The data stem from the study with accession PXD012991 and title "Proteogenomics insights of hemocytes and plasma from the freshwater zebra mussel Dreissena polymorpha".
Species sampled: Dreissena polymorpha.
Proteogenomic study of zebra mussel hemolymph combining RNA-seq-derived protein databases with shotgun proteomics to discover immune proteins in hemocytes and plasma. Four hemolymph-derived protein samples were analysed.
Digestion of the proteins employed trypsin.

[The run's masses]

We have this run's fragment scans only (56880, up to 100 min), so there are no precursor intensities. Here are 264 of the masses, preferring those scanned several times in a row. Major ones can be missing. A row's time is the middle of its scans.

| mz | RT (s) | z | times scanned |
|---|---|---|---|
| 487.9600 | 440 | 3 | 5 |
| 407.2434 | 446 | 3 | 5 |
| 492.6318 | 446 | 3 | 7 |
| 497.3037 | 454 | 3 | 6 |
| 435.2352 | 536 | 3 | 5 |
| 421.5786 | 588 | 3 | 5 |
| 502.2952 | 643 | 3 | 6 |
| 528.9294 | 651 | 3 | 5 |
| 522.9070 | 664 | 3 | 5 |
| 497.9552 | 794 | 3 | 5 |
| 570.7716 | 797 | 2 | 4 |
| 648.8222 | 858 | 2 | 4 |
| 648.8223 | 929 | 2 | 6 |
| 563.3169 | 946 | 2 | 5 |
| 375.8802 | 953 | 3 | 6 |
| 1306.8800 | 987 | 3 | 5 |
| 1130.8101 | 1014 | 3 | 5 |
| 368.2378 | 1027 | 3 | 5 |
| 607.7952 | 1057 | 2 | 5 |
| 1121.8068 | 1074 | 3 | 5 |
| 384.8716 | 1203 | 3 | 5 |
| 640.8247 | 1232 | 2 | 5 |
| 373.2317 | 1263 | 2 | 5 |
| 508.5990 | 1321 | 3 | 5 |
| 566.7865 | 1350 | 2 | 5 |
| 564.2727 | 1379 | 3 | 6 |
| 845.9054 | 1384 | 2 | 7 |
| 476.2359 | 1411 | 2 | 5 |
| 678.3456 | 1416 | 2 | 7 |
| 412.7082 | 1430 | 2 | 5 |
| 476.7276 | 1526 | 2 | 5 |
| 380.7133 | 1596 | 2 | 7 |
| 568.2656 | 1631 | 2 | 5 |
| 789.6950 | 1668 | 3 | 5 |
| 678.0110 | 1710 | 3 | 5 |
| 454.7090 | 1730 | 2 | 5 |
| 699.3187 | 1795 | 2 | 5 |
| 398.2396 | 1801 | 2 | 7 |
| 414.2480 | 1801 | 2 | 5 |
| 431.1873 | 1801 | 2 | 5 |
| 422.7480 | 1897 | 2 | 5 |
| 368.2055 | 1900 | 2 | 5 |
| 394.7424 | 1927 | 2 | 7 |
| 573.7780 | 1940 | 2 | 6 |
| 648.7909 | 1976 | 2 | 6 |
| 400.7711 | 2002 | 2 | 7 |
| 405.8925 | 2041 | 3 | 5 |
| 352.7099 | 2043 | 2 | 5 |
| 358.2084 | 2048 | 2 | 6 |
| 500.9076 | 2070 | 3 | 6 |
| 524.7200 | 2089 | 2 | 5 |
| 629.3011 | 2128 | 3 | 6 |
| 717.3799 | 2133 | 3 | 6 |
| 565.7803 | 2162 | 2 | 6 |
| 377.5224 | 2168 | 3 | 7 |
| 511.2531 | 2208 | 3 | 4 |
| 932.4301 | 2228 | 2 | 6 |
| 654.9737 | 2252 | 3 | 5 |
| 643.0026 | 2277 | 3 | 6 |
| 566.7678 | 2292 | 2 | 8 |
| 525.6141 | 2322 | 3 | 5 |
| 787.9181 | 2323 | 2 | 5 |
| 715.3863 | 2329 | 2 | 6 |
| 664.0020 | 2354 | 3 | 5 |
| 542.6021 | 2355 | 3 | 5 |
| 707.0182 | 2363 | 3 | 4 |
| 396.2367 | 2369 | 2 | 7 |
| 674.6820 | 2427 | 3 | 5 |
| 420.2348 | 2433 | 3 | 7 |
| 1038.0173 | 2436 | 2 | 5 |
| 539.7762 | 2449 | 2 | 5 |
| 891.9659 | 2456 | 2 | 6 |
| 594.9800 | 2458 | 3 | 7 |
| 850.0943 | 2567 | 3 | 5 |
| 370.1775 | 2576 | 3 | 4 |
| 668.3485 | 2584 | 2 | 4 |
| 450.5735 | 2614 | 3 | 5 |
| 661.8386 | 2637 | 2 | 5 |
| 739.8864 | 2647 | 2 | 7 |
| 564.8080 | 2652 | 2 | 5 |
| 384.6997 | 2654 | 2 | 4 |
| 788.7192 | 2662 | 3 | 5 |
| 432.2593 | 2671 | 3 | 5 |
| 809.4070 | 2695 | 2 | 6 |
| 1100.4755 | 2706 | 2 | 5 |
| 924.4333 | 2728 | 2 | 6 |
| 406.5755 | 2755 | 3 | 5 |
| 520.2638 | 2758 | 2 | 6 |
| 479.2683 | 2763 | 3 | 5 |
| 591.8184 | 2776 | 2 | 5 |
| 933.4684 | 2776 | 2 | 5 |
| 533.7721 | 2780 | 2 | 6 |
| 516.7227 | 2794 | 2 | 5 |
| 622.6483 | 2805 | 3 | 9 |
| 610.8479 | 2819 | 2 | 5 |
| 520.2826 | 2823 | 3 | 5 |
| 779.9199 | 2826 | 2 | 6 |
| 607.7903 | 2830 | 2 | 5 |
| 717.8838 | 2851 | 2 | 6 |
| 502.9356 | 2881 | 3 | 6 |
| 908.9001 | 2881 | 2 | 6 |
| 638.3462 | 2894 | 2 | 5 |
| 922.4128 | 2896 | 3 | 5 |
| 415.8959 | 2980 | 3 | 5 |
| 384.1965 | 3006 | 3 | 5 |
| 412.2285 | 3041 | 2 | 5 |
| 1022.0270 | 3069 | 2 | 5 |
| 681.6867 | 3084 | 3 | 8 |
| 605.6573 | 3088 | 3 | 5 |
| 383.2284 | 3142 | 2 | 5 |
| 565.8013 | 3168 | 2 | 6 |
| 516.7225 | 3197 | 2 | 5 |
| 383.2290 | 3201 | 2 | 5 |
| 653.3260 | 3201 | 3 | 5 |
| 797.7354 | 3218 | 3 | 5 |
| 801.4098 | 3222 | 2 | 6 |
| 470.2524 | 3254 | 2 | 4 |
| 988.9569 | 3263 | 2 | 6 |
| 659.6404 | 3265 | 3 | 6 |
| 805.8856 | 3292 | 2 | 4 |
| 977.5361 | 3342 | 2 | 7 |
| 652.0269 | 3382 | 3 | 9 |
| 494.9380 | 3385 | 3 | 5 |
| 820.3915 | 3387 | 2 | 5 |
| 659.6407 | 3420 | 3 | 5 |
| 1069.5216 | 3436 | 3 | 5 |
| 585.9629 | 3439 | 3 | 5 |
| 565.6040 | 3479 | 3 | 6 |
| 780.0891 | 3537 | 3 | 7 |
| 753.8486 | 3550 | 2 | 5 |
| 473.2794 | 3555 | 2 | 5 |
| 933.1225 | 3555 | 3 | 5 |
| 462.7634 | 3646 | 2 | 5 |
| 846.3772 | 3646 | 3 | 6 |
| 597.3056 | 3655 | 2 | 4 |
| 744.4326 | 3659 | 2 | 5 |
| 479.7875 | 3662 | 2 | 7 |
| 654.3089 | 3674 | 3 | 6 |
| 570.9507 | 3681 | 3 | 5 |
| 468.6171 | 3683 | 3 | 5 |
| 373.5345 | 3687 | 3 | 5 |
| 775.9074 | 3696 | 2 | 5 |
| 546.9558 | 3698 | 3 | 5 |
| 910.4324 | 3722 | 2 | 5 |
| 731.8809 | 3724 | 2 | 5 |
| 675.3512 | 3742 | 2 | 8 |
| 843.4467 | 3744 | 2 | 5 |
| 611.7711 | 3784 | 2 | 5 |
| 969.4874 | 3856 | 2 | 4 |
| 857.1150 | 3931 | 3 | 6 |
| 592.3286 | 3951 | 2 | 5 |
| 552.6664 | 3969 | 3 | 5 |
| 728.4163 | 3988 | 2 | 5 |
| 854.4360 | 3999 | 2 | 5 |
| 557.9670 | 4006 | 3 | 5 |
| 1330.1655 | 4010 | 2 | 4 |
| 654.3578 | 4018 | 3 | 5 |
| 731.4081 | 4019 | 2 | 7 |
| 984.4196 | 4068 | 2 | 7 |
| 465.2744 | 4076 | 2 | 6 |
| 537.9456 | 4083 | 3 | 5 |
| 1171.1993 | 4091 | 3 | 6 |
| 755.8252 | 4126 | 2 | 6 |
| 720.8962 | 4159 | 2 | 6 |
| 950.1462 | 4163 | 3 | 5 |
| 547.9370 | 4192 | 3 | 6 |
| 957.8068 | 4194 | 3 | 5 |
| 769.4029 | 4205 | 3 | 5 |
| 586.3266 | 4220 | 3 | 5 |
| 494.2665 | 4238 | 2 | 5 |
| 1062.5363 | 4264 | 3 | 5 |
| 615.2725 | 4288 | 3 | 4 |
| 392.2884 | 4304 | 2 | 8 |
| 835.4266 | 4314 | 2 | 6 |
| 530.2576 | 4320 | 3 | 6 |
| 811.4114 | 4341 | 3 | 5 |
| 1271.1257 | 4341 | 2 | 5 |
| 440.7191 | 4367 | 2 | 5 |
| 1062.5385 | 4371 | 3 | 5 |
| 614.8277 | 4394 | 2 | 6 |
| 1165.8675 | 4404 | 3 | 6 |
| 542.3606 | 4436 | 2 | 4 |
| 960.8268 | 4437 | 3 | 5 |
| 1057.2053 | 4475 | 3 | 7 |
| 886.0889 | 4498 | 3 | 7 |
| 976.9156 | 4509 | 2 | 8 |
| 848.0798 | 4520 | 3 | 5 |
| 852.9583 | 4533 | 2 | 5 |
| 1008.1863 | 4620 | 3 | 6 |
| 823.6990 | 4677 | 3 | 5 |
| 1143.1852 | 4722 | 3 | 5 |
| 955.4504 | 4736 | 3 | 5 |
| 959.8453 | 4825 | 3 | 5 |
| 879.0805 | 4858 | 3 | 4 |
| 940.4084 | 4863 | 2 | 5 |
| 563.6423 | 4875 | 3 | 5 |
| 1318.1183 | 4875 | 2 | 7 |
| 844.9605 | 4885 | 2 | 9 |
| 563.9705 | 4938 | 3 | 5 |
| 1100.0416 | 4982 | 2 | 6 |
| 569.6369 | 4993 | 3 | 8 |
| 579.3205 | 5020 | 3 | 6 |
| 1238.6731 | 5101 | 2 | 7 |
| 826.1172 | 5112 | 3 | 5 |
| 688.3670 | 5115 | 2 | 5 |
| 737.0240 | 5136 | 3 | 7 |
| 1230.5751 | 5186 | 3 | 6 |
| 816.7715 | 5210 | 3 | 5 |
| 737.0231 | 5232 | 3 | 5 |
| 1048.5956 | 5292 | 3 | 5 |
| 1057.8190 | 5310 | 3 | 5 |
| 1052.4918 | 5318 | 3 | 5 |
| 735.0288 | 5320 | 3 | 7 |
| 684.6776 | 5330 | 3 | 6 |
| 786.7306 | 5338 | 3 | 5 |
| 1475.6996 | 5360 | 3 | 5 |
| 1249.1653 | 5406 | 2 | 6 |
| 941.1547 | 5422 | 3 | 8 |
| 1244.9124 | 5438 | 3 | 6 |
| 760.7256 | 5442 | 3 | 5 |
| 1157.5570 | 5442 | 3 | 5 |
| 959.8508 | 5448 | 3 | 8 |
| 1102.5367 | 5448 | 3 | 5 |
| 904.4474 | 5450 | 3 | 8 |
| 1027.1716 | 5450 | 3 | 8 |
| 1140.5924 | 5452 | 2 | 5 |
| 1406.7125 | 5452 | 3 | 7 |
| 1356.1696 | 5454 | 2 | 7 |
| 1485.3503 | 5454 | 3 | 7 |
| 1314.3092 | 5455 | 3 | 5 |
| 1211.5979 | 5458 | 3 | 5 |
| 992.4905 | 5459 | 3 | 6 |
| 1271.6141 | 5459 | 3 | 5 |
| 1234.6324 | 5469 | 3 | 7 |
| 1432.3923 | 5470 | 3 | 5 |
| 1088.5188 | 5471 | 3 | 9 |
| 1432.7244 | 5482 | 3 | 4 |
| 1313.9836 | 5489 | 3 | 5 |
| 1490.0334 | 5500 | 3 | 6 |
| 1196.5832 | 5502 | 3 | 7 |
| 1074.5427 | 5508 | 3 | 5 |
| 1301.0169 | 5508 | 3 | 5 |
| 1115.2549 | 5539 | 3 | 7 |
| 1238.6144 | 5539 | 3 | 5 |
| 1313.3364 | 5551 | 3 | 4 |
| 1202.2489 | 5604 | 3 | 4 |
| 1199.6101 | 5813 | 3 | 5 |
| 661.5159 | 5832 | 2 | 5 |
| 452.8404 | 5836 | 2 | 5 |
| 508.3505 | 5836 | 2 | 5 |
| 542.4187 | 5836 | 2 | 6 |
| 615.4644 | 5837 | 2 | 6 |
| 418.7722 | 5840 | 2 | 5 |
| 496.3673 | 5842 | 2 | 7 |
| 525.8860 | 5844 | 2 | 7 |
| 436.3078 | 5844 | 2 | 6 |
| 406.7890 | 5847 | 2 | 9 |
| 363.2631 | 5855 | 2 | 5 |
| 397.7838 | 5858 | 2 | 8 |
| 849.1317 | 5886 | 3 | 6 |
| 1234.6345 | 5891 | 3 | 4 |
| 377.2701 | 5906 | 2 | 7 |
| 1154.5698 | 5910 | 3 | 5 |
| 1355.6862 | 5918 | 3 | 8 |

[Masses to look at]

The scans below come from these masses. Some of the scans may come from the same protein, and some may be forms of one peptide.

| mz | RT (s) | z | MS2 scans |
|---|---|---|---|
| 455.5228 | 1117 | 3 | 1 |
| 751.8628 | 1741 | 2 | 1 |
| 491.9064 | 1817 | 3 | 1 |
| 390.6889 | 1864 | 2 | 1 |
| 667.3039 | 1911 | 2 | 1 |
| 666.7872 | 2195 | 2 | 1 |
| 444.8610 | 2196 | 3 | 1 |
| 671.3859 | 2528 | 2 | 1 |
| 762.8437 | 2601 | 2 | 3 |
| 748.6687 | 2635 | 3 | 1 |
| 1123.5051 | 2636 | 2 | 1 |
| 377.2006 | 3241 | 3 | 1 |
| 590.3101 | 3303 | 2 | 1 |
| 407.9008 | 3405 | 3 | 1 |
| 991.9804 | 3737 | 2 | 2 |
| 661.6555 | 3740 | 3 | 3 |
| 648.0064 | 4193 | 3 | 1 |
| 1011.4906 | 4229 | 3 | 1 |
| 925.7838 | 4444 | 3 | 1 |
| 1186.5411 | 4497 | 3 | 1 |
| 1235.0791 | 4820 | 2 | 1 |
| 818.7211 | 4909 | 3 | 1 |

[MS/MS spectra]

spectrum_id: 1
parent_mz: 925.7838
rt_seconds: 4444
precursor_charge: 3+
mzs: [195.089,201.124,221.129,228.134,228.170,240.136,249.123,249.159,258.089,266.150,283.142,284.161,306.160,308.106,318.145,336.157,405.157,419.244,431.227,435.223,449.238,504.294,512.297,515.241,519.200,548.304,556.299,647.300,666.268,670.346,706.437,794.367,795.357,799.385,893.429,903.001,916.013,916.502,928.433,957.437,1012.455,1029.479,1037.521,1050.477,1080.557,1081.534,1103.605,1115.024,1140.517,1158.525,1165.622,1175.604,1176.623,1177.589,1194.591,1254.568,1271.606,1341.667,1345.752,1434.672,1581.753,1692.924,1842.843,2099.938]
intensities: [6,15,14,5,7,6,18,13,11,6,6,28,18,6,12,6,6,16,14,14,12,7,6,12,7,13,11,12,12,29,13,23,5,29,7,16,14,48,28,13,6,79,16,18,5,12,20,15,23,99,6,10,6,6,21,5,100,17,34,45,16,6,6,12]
Matches:
* LSTFVKPC[Carbamidomethyl]FNFYLETEENHLMR, probability 0.99
Labelled peaks: y10 = 1271.606 | y9 = 1158.525 | y8 = 1029.479 | y11 = 1434.672 | y6 = 799.385 | y5 = 670.346 | b3-18 = 284.161 | y7 = 928.433 | y9-18 = 1140.517 | b10 = 1194.591 | y16^2 = 1050.477 | y2 = 306.160 | int TF = 249.123 | b11 = 1341.667 | y3 = 419.244 | y12 = 1581.753 | b2 = 201.124 | int STFV = 435.223 | int TF-28 = 221.129 | b4-18 = 431.227 | b5 = 548.304 | y16 = 2099.938 | b4 = 449.238 | int PC[Carbamidomethyl]FNF = 666.268 | y8^2 = 515.241 | int STF-18 = 318.145 | y4 = 556.299 | int PC[Carbamidomethyl] = 258.089 | int VK = 228.170 | int PC[Carbamidomethyl]FN = 519.200 | int STF = 336.157 | int PC[Carbamidomethyl]F = 405.157 | int C[Carbamidomethyl]F = 308.106 | y14 = 1842.843 | b10-17 = 1177.589 | y8-17 = 1012.455 | y10-17 = 1254.568 | b9 = 1080.557

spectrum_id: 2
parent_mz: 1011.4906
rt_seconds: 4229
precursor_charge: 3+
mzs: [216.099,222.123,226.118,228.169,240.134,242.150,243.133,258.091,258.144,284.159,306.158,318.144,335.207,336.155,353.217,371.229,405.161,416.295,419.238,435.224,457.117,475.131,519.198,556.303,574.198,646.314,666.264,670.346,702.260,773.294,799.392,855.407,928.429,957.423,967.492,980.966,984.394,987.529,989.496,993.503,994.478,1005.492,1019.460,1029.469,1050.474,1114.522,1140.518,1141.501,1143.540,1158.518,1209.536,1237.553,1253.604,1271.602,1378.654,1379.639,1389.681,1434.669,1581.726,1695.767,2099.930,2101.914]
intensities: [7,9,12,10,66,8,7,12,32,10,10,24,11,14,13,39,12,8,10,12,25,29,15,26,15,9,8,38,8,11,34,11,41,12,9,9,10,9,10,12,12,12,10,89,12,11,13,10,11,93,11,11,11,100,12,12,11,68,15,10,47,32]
Compared with scan 1, the neutral mass is about 257.12 Da heavier. Recurring here: scan 1's y7, y8, y9, y10, y11, y12, y16 and y16^2.
Matches:
* EKLSTFVKPC[Carbamidomethyl]FNFYLETEENHLMR, probability 0.99
Labelled peaks: y10 = 1271.602 | y9 = 1158.518 | y8 = 1029.469 | y11 = 1434.669 | b2-18 = 240.134 | y16 = 2099.930 | y7 = 928.429 | b3 = 371.229 | y5 = 670.346 | y6 = 799.392 | b2 = 258.144 | y4 = 556.303 | int STF-18 = 318.144 | int PC[Carbamidomethyl]FN = 519.198 | y12 = 1581.726 | int STF = 336.155 | b3-18 = 353.217 | y9-18 = 1140.518 | b16-18^2 = 993.503 | int PC[Carbamidomethyl] = 258.091 | y16^2 = 1050.474 | int PC[Carbamidomethyl]F = 405.161 | int STFV = 435.224 | y22-17^2 = 1379.639 | p-18^3 = 1005.492 | y17^2 = 1114.522 | y10-18 = 1253.604 | y2 = 306.158 | y9-17 = 1141.501 | y13 = 1695.767 | y3 = 419.238 | int VK = 228.169 | int LE = 243.133

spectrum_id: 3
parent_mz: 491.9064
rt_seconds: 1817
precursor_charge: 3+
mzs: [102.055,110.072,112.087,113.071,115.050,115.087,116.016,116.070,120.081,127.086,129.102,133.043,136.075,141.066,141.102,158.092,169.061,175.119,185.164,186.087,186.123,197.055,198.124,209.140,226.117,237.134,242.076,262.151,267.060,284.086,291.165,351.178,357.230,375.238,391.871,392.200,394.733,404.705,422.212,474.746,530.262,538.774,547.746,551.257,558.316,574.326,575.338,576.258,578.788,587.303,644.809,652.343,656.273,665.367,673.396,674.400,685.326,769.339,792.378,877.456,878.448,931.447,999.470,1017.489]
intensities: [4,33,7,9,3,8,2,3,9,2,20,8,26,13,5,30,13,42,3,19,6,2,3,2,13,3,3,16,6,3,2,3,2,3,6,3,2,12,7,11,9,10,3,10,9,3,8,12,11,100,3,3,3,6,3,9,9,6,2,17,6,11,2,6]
Matches:
* NADPQC[Carbamidomethyl]NVMLRR, probability 0.99
Labelled peaks: y9^2 = 587.303 | y1 = 175.119 | a2 = 158.092 | b2 = 186.087 | b2-17 = 169.061 | int PQ = 226.117 | y7^2 = 474.746 | y9-17^2 = 578.788 | y7-17 = 931.447 | y8^2 = 538.774 | y8-17^2 = 530.262 | y4-17 = 558.316 | y5 = 674.400 | imm. C(cam) = 133.043 | y4 = 575.338 | imm. R-17 = 112.087 | y9^3 = 391.871 | y10^2 = 644.809 | int PQ-28 = 198.124 | b3-17 = 284.086 | y6^2 = 394.733

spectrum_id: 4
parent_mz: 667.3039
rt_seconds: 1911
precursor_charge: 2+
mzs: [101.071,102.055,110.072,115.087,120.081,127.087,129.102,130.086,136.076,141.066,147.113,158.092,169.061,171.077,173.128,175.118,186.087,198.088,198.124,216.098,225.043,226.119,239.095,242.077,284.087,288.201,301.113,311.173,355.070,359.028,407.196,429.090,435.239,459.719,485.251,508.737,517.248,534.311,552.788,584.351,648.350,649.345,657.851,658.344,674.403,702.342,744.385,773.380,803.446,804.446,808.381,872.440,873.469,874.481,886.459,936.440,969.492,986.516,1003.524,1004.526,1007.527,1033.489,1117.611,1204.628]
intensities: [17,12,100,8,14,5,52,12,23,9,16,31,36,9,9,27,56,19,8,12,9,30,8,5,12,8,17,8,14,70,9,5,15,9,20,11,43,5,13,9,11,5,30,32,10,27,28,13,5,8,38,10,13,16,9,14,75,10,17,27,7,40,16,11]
Relative to scan 3, this peptide measures about 140.10 Da lighter. Recurring here: scan 3's b2 and y1. Shifted by that mass, divided by the ion's charge: scan 3's y4 to 435.239 (y3 here), y9^2 to 517.248 (y8^2 here).
Matches:
* NADPQC[Carbamidomethyl]NVM[Oxidation]LR, probability 0.99
Labelled peaks: y8-64 = 969.492 | b2 = 186.087 | y8^2 = 517.248 | y8 = 1033.489 | y6 = 808.381 | b2-17 = 169.061 | a2 = 158.092 | y6-64 = 744.385 | y1 = 175.118 | y8-64^2 = 485.251 | imm. Q = 101.071 | b3 = 301.113 | y3 = 435.239 | y7 = 936.440 | b3-17 = 284.087 | y5 = 648.350 | y8-17^2 = 508.737 | y7-64 = 872.440 | y5-64 = 584.351 | y2 = 288.201 | y4 = 534.311

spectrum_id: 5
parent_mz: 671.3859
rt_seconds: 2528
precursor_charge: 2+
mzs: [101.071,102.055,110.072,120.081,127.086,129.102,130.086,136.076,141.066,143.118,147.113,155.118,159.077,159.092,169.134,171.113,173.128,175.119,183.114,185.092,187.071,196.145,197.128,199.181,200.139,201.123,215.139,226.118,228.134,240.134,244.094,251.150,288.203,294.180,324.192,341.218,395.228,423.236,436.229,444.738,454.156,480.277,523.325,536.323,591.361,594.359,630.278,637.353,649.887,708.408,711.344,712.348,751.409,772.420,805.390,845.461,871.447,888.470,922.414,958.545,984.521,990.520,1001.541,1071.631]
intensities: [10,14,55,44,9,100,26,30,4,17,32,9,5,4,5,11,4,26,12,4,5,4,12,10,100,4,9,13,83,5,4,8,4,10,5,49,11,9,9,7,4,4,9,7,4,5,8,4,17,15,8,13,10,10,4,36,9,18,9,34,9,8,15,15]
Matches: no peptide assigned

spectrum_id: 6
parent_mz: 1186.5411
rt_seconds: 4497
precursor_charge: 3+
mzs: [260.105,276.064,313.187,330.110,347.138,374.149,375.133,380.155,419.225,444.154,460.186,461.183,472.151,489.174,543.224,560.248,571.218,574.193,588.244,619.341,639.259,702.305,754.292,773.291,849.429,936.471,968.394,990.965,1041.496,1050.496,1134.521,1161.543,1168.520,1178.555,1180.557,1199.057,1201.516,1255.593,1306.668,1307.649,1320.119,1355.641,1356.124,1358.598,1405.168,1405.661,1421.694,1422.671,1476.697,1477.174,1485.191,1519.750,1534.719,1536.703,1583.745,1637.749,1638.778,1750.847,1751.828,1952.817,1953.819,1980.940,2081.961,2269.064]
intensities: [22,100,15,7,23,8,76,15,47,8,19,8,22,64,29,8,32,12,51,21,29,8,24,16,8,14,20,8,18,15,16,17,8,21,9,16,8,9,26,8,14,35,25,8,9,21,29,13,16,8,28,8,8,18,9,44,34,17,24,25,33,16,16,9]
Matches:
* C[Carbamidomethyl]DVNVC[Carbamidomethyl]VAEIEWTTEITDDKQNSTETVNASK isolated at M+1, probability 0.99
Labelled peaks: b2 = 276.064 | b3 = 375.133 | b4 = 489.174 | b5 = 588.244 | y4 = 419.225 | y15 = 1637.749 | y24^2 = 1355.641 | b5-17 = 571.218 | y13 = 1421.694 | y26^2 = 1485.191 | y12 = 1306.668 | a3 = 347.138 | b4-17 = 472.151 | int VC[Carbamidomethyl] = 260.105 | y6 = 619.341 | y11 = 1178.555 | y25^2 isotope = 1405.661 | int C[Carbamidomethyl]VAE = 460.186 | y14 = 1536.703 | y19^2 = 1041.496 | y16 = 1750.847 | y11-17 = 1161.543 | y21^2 = 1199.057 | y19 = 2081.961 | y20^2 = 1134.521 | y18 = 1980.940 | y10 = 1050.496 | int VNV = 313.187 | y9 = 936.471 | y23^2 = 1320.119 | y22^2 = 1255.593 | y25^2 = 1405.168 | a4 = 461.183 | y18^2 = 990.965 | y8 = 849.429 | a5 = 560.248 | y27^2 = 1534.719 | int NVC[Carbamidomethyl] = 374.149

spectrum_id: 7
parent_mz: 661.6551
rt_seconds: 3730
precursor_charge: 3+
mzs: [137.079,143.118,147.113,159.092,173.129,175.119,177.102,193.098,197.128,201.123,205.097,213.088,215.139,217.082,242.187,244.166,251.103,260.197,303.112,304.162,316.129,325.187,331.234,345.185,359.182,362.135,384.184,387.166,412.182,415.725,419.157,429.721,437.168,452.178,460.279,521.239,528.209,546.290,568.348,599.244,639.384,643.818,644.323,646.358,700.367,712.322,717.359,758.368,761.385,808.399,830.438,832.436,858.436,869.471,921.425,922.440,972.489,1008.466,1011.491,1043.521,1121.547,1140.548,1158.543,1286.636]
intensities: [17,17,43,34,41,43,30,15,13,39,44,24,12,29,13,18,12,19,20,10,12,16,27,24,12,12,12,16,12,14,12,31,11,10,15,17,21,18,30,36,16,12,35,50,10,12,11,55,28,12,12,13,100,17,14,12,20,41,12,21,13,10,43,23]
Matches:
* FGYSEIKDANPDWEAIK, probability 0.99
Labelled peaks: y7 = 858.436 | y5 = 646.358 | b2 = 205.097 | y10 = 1158.543 | y1 = 147.113 | int PDWEA = 599.244 | imm. W = 159.092 | y7^2 = 429.721 | a2 = 177.102 | int SE = 217.082 | y6 = 761.385 | y3 = 331.234 | int PD = 213.088 | y11 = 1286.636 | int PDWE = 528.209 | y9 = 1043.521 | y8 = 972.489 | y2 = 260.197 | int WEA = 387.166 | y4 = 460.279 | y2-18 = 242.187 | int YS = 251.103 | int WE = 316.129 | y11^2 = 643.818 | b9 = 1011.491 | y14^2 = 808.399 | b8-18 = 922.440 | int GYSE = 437.168 | y10-18 = 1140.548 | y12^2 = 700.367
Looks chimeric with: SLISYPDIEER (2+), giving y1 = 175.119 | b2 = 201.123 | y2 = 304.162 | y4 = 546.290 | y6 = 758.368 | y8 = 1008.466 | y9 = 1121.547

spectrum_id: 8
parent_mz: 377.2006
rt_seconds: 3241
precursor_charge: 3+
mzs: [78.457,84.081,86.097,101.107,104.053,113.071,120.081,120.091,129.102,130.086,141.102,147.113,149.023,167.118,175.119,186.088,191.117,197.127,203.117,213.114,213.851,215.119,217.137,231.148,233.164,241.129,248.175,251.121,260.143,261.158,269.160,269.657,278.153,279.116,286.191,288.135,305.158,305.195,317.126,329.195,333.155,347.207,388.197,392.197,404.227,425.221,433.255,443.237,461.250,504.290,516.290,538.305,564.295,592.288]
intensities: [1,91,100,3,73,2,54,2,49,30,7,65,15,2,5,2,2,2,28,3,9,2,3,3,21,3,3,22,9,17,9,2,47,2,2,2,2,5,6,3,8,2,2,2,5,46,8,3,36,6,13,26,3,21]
Matches:
* KFAGGMLFMK, probability 0.99
Labelled peaks: imm. L/I = 86.097 | imm. K-17 = 84.081 | imm. M = 104.053 | y1 = 147.113 | imm. F = 120.081 | y1-18 = 129.102 | y2 = 278.153 | y3 = 425.221 | b5 = 461.250 | y1-17 = 130.086 | y4 = 538.305 | int FM-28 = 251.121 | b6 = 592.288 | int LF-28 = 233.164 | int LF = 261.158 | y2-18 = 260.143 | a5 = 433.255 | int FAGG = 333.155 | int AGGM = 317.126 | b4 = 404.227 | b5-18 = 443.237 | b3-18 = 329.195 | y3^2 = 213.114 | a2 = 248.175 | a6 = 564.295 | a1 = 101.107 | y4^2 = 269.657 | int FM = 279.116 | int AGG = 186.088 | y7^2 = 392.197 | b3 = 347.207 | b6-17^2 = 288.135

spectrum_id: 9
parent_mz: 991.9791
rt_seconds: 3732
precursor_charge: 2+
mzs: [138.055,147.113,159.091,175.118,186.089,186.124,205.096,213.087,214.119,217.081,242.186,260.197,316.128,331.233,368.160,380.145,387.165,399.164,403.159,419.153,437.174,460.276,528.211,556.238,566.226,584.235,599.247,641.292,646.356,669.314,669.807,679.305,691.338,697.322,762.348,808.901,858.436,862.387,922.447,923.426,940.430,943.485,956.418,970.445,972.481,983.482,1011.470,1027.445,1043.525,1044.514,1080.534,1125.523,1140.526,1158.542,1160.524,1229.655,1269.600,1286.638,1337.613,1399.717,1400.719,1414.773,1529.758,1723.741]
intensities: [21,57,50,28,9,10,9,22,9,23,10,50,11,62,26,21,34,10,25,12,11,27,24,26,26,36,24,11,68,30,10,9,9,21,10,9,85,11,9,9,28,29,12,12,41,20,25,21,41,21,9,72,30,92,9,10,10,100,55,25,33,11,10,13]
The same neutral mass as scan 7, in a different charge state and at about the same time. Recurring here: that scan's y3, y4, y5, y7, y8, y9, y10 and y11.
Matches:
* FGYSEIKDANPDWEAIK, probability 0.99
Labelled peaks: y11 = 1286.638 | y10 = 1158.542 | y7 = 858.436 | b10 = 1125.523 | y5 = 646.356 | y3 = 331.233 | y1 = 147.113 | b12 = 1337.613 | y2 = 260.197 | imm. W = 159.091 | y8 = 972.481 | y9 = 1043.525 | b5 = 584.235 | int WEA = 387.165 | y12 isotope = 1400.719 | y10-18 = 1140.526 | b12^2 = 669.314 | b8 = 940.430 | y4 = 460.276 | b3 = 368.160 | a5 = 556.238 | b5-18 = 566.226 | y12 = 1399.717 | b9 = 1011.470 | int PDWEA = 599.247 | int PDWE = 528.211 | int SE = 217.081 | int PD = 213.087 | int YSE = 380.145 | b6 = 697.322 | p-17^2 = 983.482 | b15 = 1723.741 | int WE = 316.128 | b15^2 = 862.387 | b4-18 = 437.174 | b13^2 = 762.348 | y2-18 = 242.186 | int PDW = 399.164 | y11-17 = 1269.600 | b2 = 205.096 | int AN = 186.089 | b6-18 = 679.305 | b8-18 = 922.447 | b8-17 = 923.426

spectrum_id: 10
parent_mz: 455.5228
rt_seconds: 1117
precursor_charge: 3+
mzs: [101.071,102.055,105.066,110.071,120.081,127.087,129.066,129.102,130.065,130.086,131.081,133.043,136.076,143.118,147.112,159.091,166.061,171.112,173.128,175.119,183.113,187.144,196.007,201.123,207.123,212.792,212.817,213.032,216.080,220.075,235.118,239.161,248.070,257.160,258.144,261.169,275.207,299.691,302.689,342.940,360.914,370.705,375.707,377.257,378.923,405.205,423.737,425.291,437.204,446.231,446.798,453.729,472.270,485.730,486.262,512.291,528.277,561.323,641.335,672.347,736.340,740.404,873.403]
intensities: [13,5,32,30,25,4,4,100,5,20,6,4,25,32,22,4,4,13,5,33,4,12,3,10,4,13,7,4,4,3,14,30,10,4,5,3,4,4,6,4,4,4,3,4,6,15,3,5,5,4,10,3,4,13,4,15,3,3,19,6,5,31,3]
Matches:
* SC[Carbamidomethyl]M[Oxidation]PHWM[Oxidation]QQK, probability 0.99
Labelled peaks: y1-18 = 129.102 | imm. H = 110.071 | y1 = 147.112 | y1-17 = 130.086 | y6-64^2 = 405.205 | y7^2 = 485.730 | imm. Q = 101.071 | b2 = 248.070 | y5-64 = 672.347 | y5 = 736.340 | y6^2 = 437.204 | y2-17 = 258.144 | y4-64 = 486.262 | imm. C(cam) = 133.043 | imm. W = 159.091 | y2-18 = 257.160 | y6 = 873.403 | a2 = 220.075 | y7-64^2 = 453.729

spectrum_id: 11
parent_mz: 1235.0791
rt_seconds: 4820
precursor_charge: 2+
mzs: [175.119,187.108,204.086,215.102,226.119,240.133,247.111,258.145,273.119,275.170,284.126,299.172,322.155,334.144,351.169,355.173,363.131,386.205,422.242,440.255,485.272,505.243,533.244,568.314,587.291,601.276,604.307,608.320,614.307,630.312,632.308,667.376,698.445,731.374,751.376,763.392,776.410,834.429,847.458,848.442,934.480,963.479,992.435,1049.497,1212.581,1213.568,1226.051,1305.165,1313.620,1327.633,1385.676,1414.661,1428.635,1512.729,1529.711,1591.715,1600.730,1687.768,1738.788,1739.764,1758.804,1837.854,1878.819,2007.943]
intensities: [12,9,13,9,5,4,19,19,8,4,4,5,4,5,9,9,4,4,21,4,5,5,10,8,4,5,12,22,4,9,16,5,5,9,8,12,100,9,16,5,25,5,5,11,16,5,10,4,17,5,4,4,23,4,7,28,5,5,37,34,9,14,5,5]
Matches:
* VM[Oxidation]SQGLVFYDTYDSAPAWFQK, probability 0.99
Labelled peaks: y6 = 776.410 | y14 = 1738.788 | y13 = 1591.715 | y8 = 934.480 | y12 = 1428.635 | y4 = 608.320 | y3 = 422.242 | b2 = 247.111 | y2-17 = 258.145 | y11 = 1313.620 | y10 = 1212.581 | b6 = 632.308 | y7 = 847.458 | y15 = 1837.854 | y9 = 1049.497 | p-18^2 = 1226.051 | b7 = 731.374 | int SQG = 273.119 | b6-64 = 568.314 | b3 = 334.144 | y17 = 2007.943 | int QGL = 299.172 | b7-64 = 667.376 | int SQGL = 386.205 | int M[Oxidation]SQ = 363.131 | int APA = 240.133 | b6-18 = 614.307 | y2 = 275.170

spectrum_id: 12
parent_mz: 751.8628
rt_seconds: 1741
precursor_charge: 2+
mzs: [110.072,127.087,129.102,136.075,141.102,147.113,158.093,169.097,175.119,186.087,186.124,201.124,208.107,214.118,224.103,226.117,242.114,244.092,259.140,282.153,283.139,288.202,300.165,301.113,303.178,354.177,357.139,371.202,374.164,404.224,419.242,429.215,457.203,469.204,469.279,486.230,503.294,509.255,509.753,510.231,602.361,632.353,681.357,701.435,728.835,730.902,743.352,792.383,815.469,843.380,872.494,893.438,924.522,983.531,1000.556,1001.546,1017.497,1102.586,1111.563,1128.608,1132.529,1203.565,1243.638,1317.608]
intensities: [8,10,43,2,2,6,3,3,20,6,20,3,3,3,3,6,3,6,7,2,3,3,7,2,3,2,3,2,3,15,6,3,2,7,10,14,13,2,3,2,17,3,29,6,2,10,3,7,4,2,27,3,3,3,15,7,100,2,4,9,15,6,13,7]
Matches:
* GKNADPQC[Carbamidomethyl]NVMLR, probability 0.99
Labelled peaks: y8 = 1017.497 | b2 = 186.124 | y1 = 175.119 | y9 = 1132.529 | b5 = 486.230 | b3 = 300.165 | y11 = 1317.608 | y6 = 792.383 | b5-17 = 469.204 | int NA = 186.087 | y3 = 419.242 | y10 = 1203.565 | int PQ = 226.117 | b3-17 = 283.139 | y5 = 632.353 | p-17^2 = 743.352 | y2 = 288.202 | int NV = 214.118 | b2-17 = 169.097 | y1-17 = 158.093 | y8^2 isotope = 509.753 | y8^2 = 509.255 | b4 = 371.202 | b4-17 = 354.177 | b3-18 = 282.153 | int NAD = 301.113

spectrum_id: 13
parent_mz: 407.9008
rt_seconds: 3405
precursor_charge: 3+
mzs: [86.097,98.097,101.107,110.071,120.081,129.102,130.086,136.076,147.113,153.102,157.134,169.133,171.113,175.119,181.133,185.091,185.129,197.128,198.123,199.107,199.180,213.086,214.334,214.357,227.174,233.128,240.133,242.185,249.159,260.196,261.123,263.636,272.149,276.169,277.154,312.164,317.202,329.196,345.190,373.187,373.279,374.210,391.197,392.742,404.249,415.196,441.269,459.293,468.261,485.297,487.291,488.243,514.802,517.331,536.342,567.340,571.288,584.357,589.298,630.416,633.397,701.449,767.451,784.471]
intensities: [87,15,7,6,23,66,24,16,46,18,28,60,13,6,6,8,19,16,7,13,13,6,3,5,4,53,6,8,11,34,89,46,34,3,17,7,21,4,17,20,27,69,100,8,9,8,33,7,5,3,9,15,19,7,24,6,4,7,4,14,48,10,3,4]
Matches:
* KFDPTPYLLK, probability 0.99
Labelled peaks: b3 = 391.197 | imm. L/I = 86.097 | y1-18 = 129.102 | y5 = 633.397 | y1 = 147.113 | y2 = 260.196 | y3 = 373.279 | y1-17 = 130.086 | y4 = 536.342 | imm. F = 120.081 | y5^2 = 317.202 | b3-18 = 373.187 | imm. Y = 136.076 | int PYLL = 487.291 | y2-18 = 242.185 | a1 = 101.107 | b5 = 589.298 | b5-18 = 571.288 | b2 = 276.169

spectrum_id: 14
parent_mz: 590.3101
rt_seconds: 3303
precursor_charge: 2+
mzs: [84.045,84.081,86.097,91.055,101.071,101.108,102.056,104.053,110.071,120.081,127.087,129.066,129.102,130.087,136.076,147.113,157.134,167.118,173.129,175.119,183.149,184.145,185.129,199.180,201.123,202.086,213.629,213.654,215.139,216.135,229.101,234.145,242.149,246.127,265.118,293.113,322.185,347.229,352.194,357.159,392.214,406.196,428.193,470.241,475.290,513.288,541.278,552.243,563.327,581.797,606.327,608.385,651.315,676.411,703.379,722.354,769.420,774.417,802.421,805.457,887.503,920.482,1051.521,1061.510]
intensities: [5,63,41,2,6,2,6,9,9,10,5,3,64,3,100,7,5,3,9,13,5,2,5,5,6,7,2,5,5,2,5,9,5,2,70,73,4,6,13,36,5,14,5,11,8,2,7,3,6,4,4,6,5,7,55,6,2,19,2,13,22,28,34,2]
Matches:
* YELAPMQISK, probability 0.99
Labelled peaks: imm. Y = 136.076 | b2 = 293.113 | a2 = 265.118 | y1-18 = 129.102 | imm. K-17 = 84.081 | y6 = 703.379 | imm. L/I = 86.097 | int PMQ = 357.159 | y8 = 887.503 | y7 = 774.417 | b3 = 406.196 | y6^2 = 352.194 | int PMQI = 470.241 | int IS-28 = 173.129 | imm. M = 104.053 | y2 = 234.145 | y4 = 475.290 | y1 = 147.113 | int IS = 201.123 | y3 = 347.229 | imm. Q = 101.071 | imm. E = 102.056 | int PM = 229.101 | imm. E-18 = 84.045 | int QI = 242.149 | int APMQ = 428.193 | int LA = 185.129 | int LA-28 = 157.134 | y5 = 606.327 | p-17^2 = 581.797 | y1-17 = 130.087 | imm. K = 101.108 | y2-18 = 216.135

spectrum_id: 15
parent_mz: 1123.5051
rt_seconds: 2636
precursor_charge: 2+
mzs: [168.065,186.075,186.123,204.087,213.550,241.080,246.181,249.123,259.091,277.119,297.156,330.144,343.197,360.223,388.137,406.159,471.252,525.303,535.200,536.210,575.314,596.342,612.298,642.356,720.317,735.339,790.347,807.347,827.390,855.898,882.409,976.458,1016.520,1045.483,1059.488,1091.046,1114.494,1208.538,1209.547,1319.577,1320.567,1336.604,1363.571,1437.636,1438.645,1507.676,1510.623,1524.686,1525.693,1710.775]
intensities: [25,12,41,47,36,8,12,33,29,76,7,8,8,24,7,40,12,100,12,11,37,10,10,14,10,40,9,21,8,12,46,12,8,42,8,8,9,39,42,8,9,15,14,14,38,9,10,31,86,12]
Matches:
* FEEEGKSTQYYFC[Carbamidomethyl]SQNVK isolated at M+2, probability 0.95
Labelled peaks: y12 isotope = 1525.693 | b2 = 277.119 | y7 = 882.409 | y8 = 1045.483 | y9 isotope = 1209.547 | int GK = 186.123 | y6 = 735.339 | b3 = 406.159 | y9 = 1208.538 | y11 isotope = 1438.645 | y5 = 575.314 | a2 = 249.123 | y12 = 1524.686 | int EE = 259.091 | y3 = 360.223 | b7 = 807.347 | y10 = 1336.604 | y11 = 1437.636 | y2 = 246.181 | b4 = 535.200 | y4-17 = 471.252 | b6 = 720.317 | y12-17 = 1507.676 | y3-17 = 343.197 | y10-17 = 1319.577 | int EE-18 = 241.080 | int EEE = 388.137

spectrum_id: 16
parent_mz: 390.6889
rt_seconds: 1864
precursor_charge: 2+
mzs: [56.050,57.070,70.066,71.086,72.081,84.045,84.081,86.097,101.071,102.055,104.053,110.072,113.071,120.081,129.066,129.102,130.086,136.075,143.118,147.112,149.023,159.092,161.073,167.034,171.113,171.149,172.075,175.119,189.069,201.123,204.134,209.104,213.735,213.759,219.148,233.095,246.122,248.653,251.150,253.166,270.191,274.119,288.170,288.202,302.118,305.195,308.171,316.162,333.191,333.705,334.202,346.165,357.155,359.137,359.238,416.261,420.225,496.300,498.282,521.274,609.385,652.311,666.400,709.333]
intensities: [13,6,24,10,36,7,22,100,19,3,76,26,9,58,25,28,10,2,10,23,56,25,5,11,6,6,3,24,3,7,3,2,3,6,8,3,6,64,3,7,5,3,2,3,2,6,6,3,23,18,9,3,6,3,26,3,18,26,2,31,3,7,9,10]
Matches:
* AGMTSWK, probability 0.99
Labelled peaks: imm. M = 104.053 | y4 = 521.274 | y1-18 = 129.102 | b2 = 129.066 | imm. W = 159.092 | y1 = 147.112 | y2 = 333.191 | imm. K-17 = 84.081 | a2 = 101.071 | y3 = 420.225 | y1-17 = 130.086 | y6 = 709.333 | y5 = 652.311 | y6-18^2 = 346.165 | y2-17 = 316.162

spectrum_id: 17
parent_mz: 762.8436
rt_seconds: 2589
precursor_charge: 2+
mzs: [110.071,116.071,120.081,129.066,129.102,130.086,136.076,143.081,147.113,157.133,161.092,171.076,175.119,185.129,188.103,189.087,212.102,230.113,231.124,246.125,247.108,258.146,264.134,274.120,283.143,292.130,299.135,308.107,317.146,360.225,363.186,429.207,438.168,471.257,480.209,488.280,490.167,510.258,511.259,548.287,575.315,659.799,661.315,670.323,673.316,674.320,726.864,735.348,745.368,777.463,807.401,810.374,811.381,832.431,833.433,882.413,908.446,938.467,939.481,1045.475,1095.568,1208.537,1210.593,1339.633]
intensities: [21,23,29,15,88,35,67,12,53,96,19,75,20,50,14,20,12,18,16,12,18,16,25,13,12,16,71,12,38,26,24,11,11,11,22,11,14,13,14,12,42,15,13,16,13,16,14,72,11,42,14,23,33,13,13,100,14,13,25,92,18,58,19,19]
Matches:
* STQYYFC[Carbamidomethyl]SQNVK, probability 0.99
Labelled peaks: y7 = 882.413 | y8 = 1045.475 | y1-18 = 129.102 | b2-18 = 171.076 | y6 = 735.348 | b3-18 = 299.135 | imm. Y = 136.076 | y9 = 1208.537 | y1 = 147.113 | y5 = 575.315 | b3 = 317.146 | y1-17 = 130.086 | imm. F = 120.081 | y3 = 360.225 | int QY-28 = 264.134 | b4 = 480.209 | b2 = 189.087 | a2 = 161.092 | int TQ = 230.113 | int QY = 292.130 | y10-18^2 = 659.799 | int FC[Carbamidomethyl] = 308.107 | int TQ-18 = 212.102 | y4-17 = 471.257 | y4 = 488.280 | int SQNV = 429.207
Looks chimeric with: ALEDGVKHYFSEK (2+), giving b2 = 185.129 | y3 = 363.186 | y4 = 510.258 | y5 = 673.316 | y6 = 810.374 | y7 = 938.467

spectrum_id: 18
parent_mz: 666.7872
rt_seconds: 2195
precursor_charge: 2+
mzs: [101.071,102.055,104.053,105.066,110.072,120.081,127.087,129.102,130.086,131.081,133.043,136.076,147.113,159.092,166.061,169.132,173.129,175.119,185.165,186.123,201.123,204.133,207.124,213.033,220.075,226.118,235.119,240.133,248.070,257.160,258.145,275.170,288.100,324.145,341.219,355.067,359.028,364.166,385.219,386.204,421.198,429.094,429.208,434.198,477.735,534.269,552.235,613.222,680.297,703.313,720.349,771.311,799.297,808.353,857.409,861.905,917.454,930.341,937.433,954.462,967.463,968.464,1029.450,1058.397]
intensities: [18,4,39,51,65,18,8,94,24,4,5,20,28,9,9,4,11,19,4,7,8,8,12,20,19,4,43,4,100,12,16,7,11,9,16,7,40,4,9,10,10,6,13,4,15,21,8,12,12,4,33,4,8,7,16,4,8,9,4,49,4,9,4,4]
Matches:
* SC[Carbamidomethyl]MPHWMQQK, probability 0.99
Labelled peaks: b2 = 248.070 | y1-18 = 129.102 | imm. H = 110.072 | y7 = 954.462 | int PH = 235.119 | imm. M = 104.053 | y5 = 720.349 | y1 = 147.113 | y1-17 = 130.086 | y4 = 534.269 | a2 = 220.075 | imm. Q = 101.071 | y6 = 857.409 | y2-17 = 258.145 | y7^2 = 477.735 | y6^2 = 429.208 | int PH-28 = 207.124 | int PHWMQ = 680.297 | y2-18 = 257.160 | b5 = 613.222 | y3-17 = 386.204 | int PHW = 421.198 | int HW = 324.145 | imm. W = 159.092 | b7 = 930.341 | y3-18 = 385.219 | b6 = 799.297 | int MPHW = 552.235 | int PHWMQQ = 808.353 | y2 = 275.170 | imm. C(cam) = 133.043 | y7-17 = 937.433 | a6 = 771.311 | b8 = 1058.397

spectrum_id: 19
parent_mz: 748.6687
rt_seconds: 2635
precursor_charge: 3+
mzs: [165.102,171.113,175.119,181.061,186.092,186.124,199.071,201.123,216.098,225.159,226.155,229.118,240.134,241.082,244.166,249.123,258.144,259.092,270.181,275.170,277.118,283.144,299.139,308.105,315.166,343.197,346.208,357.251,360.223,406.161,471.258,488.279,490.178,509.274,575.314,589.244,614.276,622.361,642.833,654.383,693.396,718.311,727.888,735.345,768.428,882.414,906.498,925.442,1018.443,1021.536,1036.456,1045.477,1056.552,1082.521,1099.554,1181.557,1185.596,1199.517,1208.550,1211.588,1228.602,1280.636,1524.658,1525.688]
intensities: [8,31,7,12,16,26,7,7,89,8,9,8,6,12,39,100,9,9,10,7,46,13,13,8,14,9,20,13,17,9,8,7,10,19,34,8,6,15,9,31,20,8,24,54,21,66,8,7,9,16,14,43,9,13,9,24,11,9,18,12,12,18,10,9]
Against scan 17, the neutral mass is about 719.31 Da heavier. The peaks in common include that scan's y3, y4, y5, y6, y7, y8 and y9. Moved by the same mass: scan 17's b3 to 1036.456 (b9 here), b4 to 1199.517 (b10 here).
Matches:
* FEEEGKSTQYYFC[Carbamidomethyl]SQNVK, probability 0.99
Labelled peaks: a2 = 249.123 | y7 = 882.414 | y6 = 735.345 | b2 = 277.118 | y8 = 1045.477 | y5 = 575.314 | y9 = 1208.550 | y3 = 360.223 | b9 = 1036.456 | int EGK = 315.166 | b10 = 1199.517 | b9-18 = 1018.443 | y3-17 = 343.197 | b3 = 406.161 | y6-17 = 718.311 | y4-17 = 471.258 | y4 = 488.279

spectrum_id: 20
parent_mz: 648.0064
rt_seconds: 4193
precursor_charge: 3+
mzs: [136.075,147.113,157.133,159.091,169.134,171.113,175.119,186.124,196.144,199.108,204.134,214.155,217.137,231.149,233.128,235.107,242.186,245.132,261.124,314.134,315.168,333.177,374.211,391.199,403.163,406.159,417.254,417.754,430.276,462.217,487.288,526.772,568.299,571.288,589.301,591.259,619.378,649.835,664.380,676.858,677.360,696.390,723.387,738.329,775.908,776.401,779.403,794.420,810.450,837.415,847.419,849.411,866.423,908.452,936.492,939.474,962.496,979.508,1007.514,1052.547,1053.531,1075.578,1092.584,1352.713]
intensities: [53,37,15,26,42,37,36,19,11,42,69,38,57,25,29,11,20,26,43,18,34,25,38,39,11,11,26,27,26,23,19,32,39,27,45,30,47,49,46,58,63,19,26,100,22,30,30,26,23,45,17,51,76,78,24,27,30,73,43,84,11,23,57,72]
Matches:
* KFDPTPYLLKFEEEGK isolated at M+1, probability 0.99
Labelled peaks: y6 = 738.329 | y7 = 866.423 | y8 = 979.508 | y11 = 1352.713 | y2 = 204.134 | y11^2 isotope = 677.360 | y11^2 = 676.858 | y9 = 1092.584 | imm. Y = 136.075 | b7 = 849.411 | b5 = 589.301 | int PY = 261.124 | int PT = 199.108 | b3 = 391.199 | y1 = 147.113 | int PT-28 = 171.113 | y3-18 = 315.168 | b8 = 962.496 | y5 = 591.259 | int PY-28 = 233.128 | b5-18 = 571.288 | y3 = 333.177 | y4 = 462.217 | b9 = 1075.578 | y13^2 = 775.908 | int LK = 242.186 | y2-18 = 186.124 | int PYLL = 487.288 | int DPT = 314.134 | int FEE = 406.159

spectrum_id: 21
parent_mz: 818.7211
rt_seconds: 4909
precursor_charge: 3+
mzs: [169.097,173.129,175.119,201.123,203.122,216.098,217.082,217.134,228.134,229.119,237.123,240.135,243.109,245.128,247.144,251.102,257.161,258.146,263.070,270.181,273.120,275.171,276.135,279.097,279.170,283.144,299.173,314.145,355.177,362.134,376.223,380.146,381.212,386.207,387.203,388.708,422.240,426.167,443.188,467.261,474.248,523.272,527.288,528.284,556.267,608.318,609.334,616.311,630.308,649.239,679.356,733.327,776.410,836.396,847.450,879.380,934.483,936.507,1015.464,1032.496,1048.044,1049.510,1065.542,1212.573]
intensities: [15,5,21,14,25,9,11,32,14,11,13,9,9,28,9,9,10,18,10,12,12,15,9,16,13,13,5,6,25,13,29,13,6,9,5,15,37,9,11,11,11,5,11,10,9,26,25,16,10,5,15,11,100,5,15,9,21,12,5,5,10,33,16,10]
Matches:
* VMSQGLVFYDTYDSAPAWFQK isolated at M+1, probability 0.99
Labelled peaks: y6 = 776.410 | y3 = 422.240 | y9 = 1049.510 | y4 = 608.318 | a2 = 203.122 | int PAW = 355.177 | y8 = 934.483 | y2-17 = 258.146 | b6 = 616.311 | y7 = 847.450 | y2 = 275.171 | y5 = 679.356 | y6^2 = 388.708 | int YDT = 380.146 | int YDT-18 = 362.134 | int SQG = 273.120 | int GLV = 270.181 | y2-18 = 257.161 | y10 = 1212.573 | int PAWFQ = 630.308 | int FYD = 426.167 | int APA = 240.135 | int QGL = 299.173

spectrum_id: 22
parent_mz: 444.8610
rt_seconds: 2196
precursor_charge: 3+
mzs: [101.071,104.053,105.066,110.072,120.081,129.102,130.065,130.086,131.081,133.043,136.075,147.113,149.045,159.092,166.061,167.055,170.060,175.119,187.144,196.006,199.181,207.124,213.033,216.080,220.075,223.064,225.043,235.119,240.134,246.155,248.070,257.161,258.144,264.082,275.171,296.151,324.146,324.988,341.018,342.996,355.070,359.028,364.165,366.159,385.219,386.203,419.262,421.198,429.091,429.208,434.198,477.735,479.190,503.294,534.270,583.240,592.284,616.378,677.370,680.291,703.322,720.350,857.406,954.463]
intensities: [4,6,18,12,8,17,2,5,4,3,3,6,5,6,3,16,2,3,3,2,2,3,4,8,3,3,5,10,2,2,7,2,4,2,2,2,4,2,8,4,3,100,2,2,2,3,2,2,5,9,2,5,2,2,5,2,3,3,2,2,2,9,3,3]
The same neutral mass as scan 18, at another charge and at about the same time. Recurring here: scan 18's y1, y2, y4, y5, y6, y6^2, y7 and y7^2.
Matches:
* SC[Carbamidomethyl]MPHWMQQK, probability 0.99
Labelled peaks: y1-18 = 129.102 | imm. H = 110.072 | y6^2 = 429.208 | y5 = 720.350 | b2 = 248.070 | imm. M = 104.053 | y1 = 147.113 | imm. W = 159.092 | y1-17 = 130.086 | y4 = 534.270 | y7^2 = 477.735 | imm. Q = 101.071 | y2-17 = 258.144 | imm. C(cam) = 133.043 | y7 = 954.463 | y3-17 = 386.203 | y6 = 857.406 | a2 = 220.075 | y2-18 = 257.161 | y3-18 = 385.219 | int PHW = 421.198 | int HWMQ = 583.240 | y2 = 275.171 | y5-17 = 703.322 | int MPH = 366.159

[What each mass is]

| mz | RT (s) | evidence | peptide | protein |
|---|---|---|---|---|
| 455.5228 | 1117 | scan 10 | SC[Carbamidomethyl]M[Oxidation]PHWM[Oxidation]QQK | SAM-dependent MTase RsmB/NOP-type domain-containing protein (A0A9D4IC68) |
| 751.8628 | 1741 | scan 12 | GKNADPQC[Carbamidomethyl]NVMLR | SAM-dependent MTase RsmB/NOP-type domain-containing protein (A0A9D4IC68) |
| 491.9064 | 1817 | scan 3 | NADPQC[Carbamidomethyl]NVMLRR | SAM-dependent MTase RsmB/NOP-type domain-containing protein (A0A9D4IC68) |
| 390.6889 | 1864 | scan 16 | AGMTSWK | SAM-dependent MTase RsmB/NOP-type domain-containing protein (A0A9D4IC68) |
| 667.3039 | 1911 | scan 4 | NADPQC[Carbamidomethyl]NVM[Oxidation]LR | SAM-dependent MTase RsmB/NOP-type domain-containing protein (A0A9D4IC68) |
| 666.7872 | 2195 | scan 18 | SC[Carbamidomethyl]MPHWMQQK | SAM-dependent MTase RsmB/NOP-type domain-containing protein (A0A9D4IC68) |
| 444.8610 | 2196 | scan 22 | SC[Carbamidomethyl]MPHWMQQK | SAM-dependent MTase RsmB/NOP-type domain-containing protein (A0A9D4IC68) |
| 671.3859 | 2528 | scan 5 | unlabelled | - |
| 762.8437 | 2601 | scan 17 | STQYYFC[Carbamidomethyl]SQNVK | SAM-dependent MTase RsmB/NOP-type domain-containing protein (A0A9D4IC68) |
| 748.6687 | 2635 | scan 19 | FEEEGKSTQYYFC[Carbamidomethyl]SQNVK | SAM-dependent MTase RsmB/NOP-type domain-containing protein (A0A9D4IC68) |
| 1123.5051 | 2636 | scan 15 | FEEEGKSTQYYFC[Carbamidomethyl]SQNVK isolated at M+2 | SAM-dependent MTase RsmB/NOP-type domain-containing protein (A0A9D4IC68) |
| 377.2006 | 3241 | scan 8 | KFAGGMLFMK | SAM-dependent MTase RsmB/NOP-type domain-containing protein (A0A9D4IC68) |
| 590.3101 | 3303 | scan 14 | YELAPMQISK | SAM-dependent MTase RsmB/NOP-type domain-containing protein (A0A9D4IC68) |
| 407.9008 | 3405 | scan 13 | KFDPTPYLLK | SAM-dependent MTase RsmB/NOP-type domain-containing protein (A0A9D4IC68) |
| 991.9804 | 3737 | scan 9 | FGYSEIKDANPDWEAIK | SAM-dependent MTase RsmB/NOP-type domain-containing protein (A0A9D4IC68) |
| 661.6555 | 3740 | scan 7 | FGYSEIKDANPDWEAIK | SAM-dependent MTase RsmB/NOP-type domain-containing protein (A0A9D4IC68) |
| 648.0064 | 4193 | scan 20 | KFDPTPYLLKFEEEGK isolated at M+1 | SAM-dependent MTase RsmB/NOP-type domain-containing protein (A0A9D4IC68) |
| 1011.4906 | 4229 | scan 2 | EKLSTFVKPC[Carbamidomethyl]FNFYLETEENHLMR | SAM-dependent MTase RsmB/NOP-type domain-containing protein (A0A9D4IC68) |
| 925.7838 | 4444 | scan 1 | LSTFVKPC[Carbamidomethyl]FNFYLETEENHLMR | SAM-dependent MTase RsmB/NOP-type domain-containing protein (A0A9D4IC68) |
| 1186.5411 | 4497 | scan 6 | C[Carbamidomethyl]DVNVC[Carbamidomethyl]VAEIEWTTEITDDKQNSTETVNASK isolated at M+1 | SAM-dependent MTase RsmB/NOP-type domain-containing protein (A0A9D4IC68) |
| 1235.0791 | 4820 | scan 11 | VM[Oxidation]SQGLVFYDTYDSAPAWFQK | SAM-dependent MTase RsmB/NOP-type domain-containing protein (A0A9D4IC68) |
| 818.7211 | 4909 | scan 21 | VMSQGLVFYDTYDSAPAWFQK isolated at M+1 | SAM-dependent MTase RsmB/NOP-type domain-containing protein (A0A9D4IC68) |

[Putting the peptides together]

- Scans 1, 2, 3, 4, 6, 7, 8, 9, 10, 11, 12, 13, 14, 15, 16, 17, 18, 19, 20, 21 and 22: 16 peptides of SAM-dependent MTase RsmB/NOP-type domain-containing protein (DPMN_169396, A0A9D4IC68). These scans cover residues 351-378, 463-513, 519-535, 542-569, 584-593 and 666-703 of its 721 residues.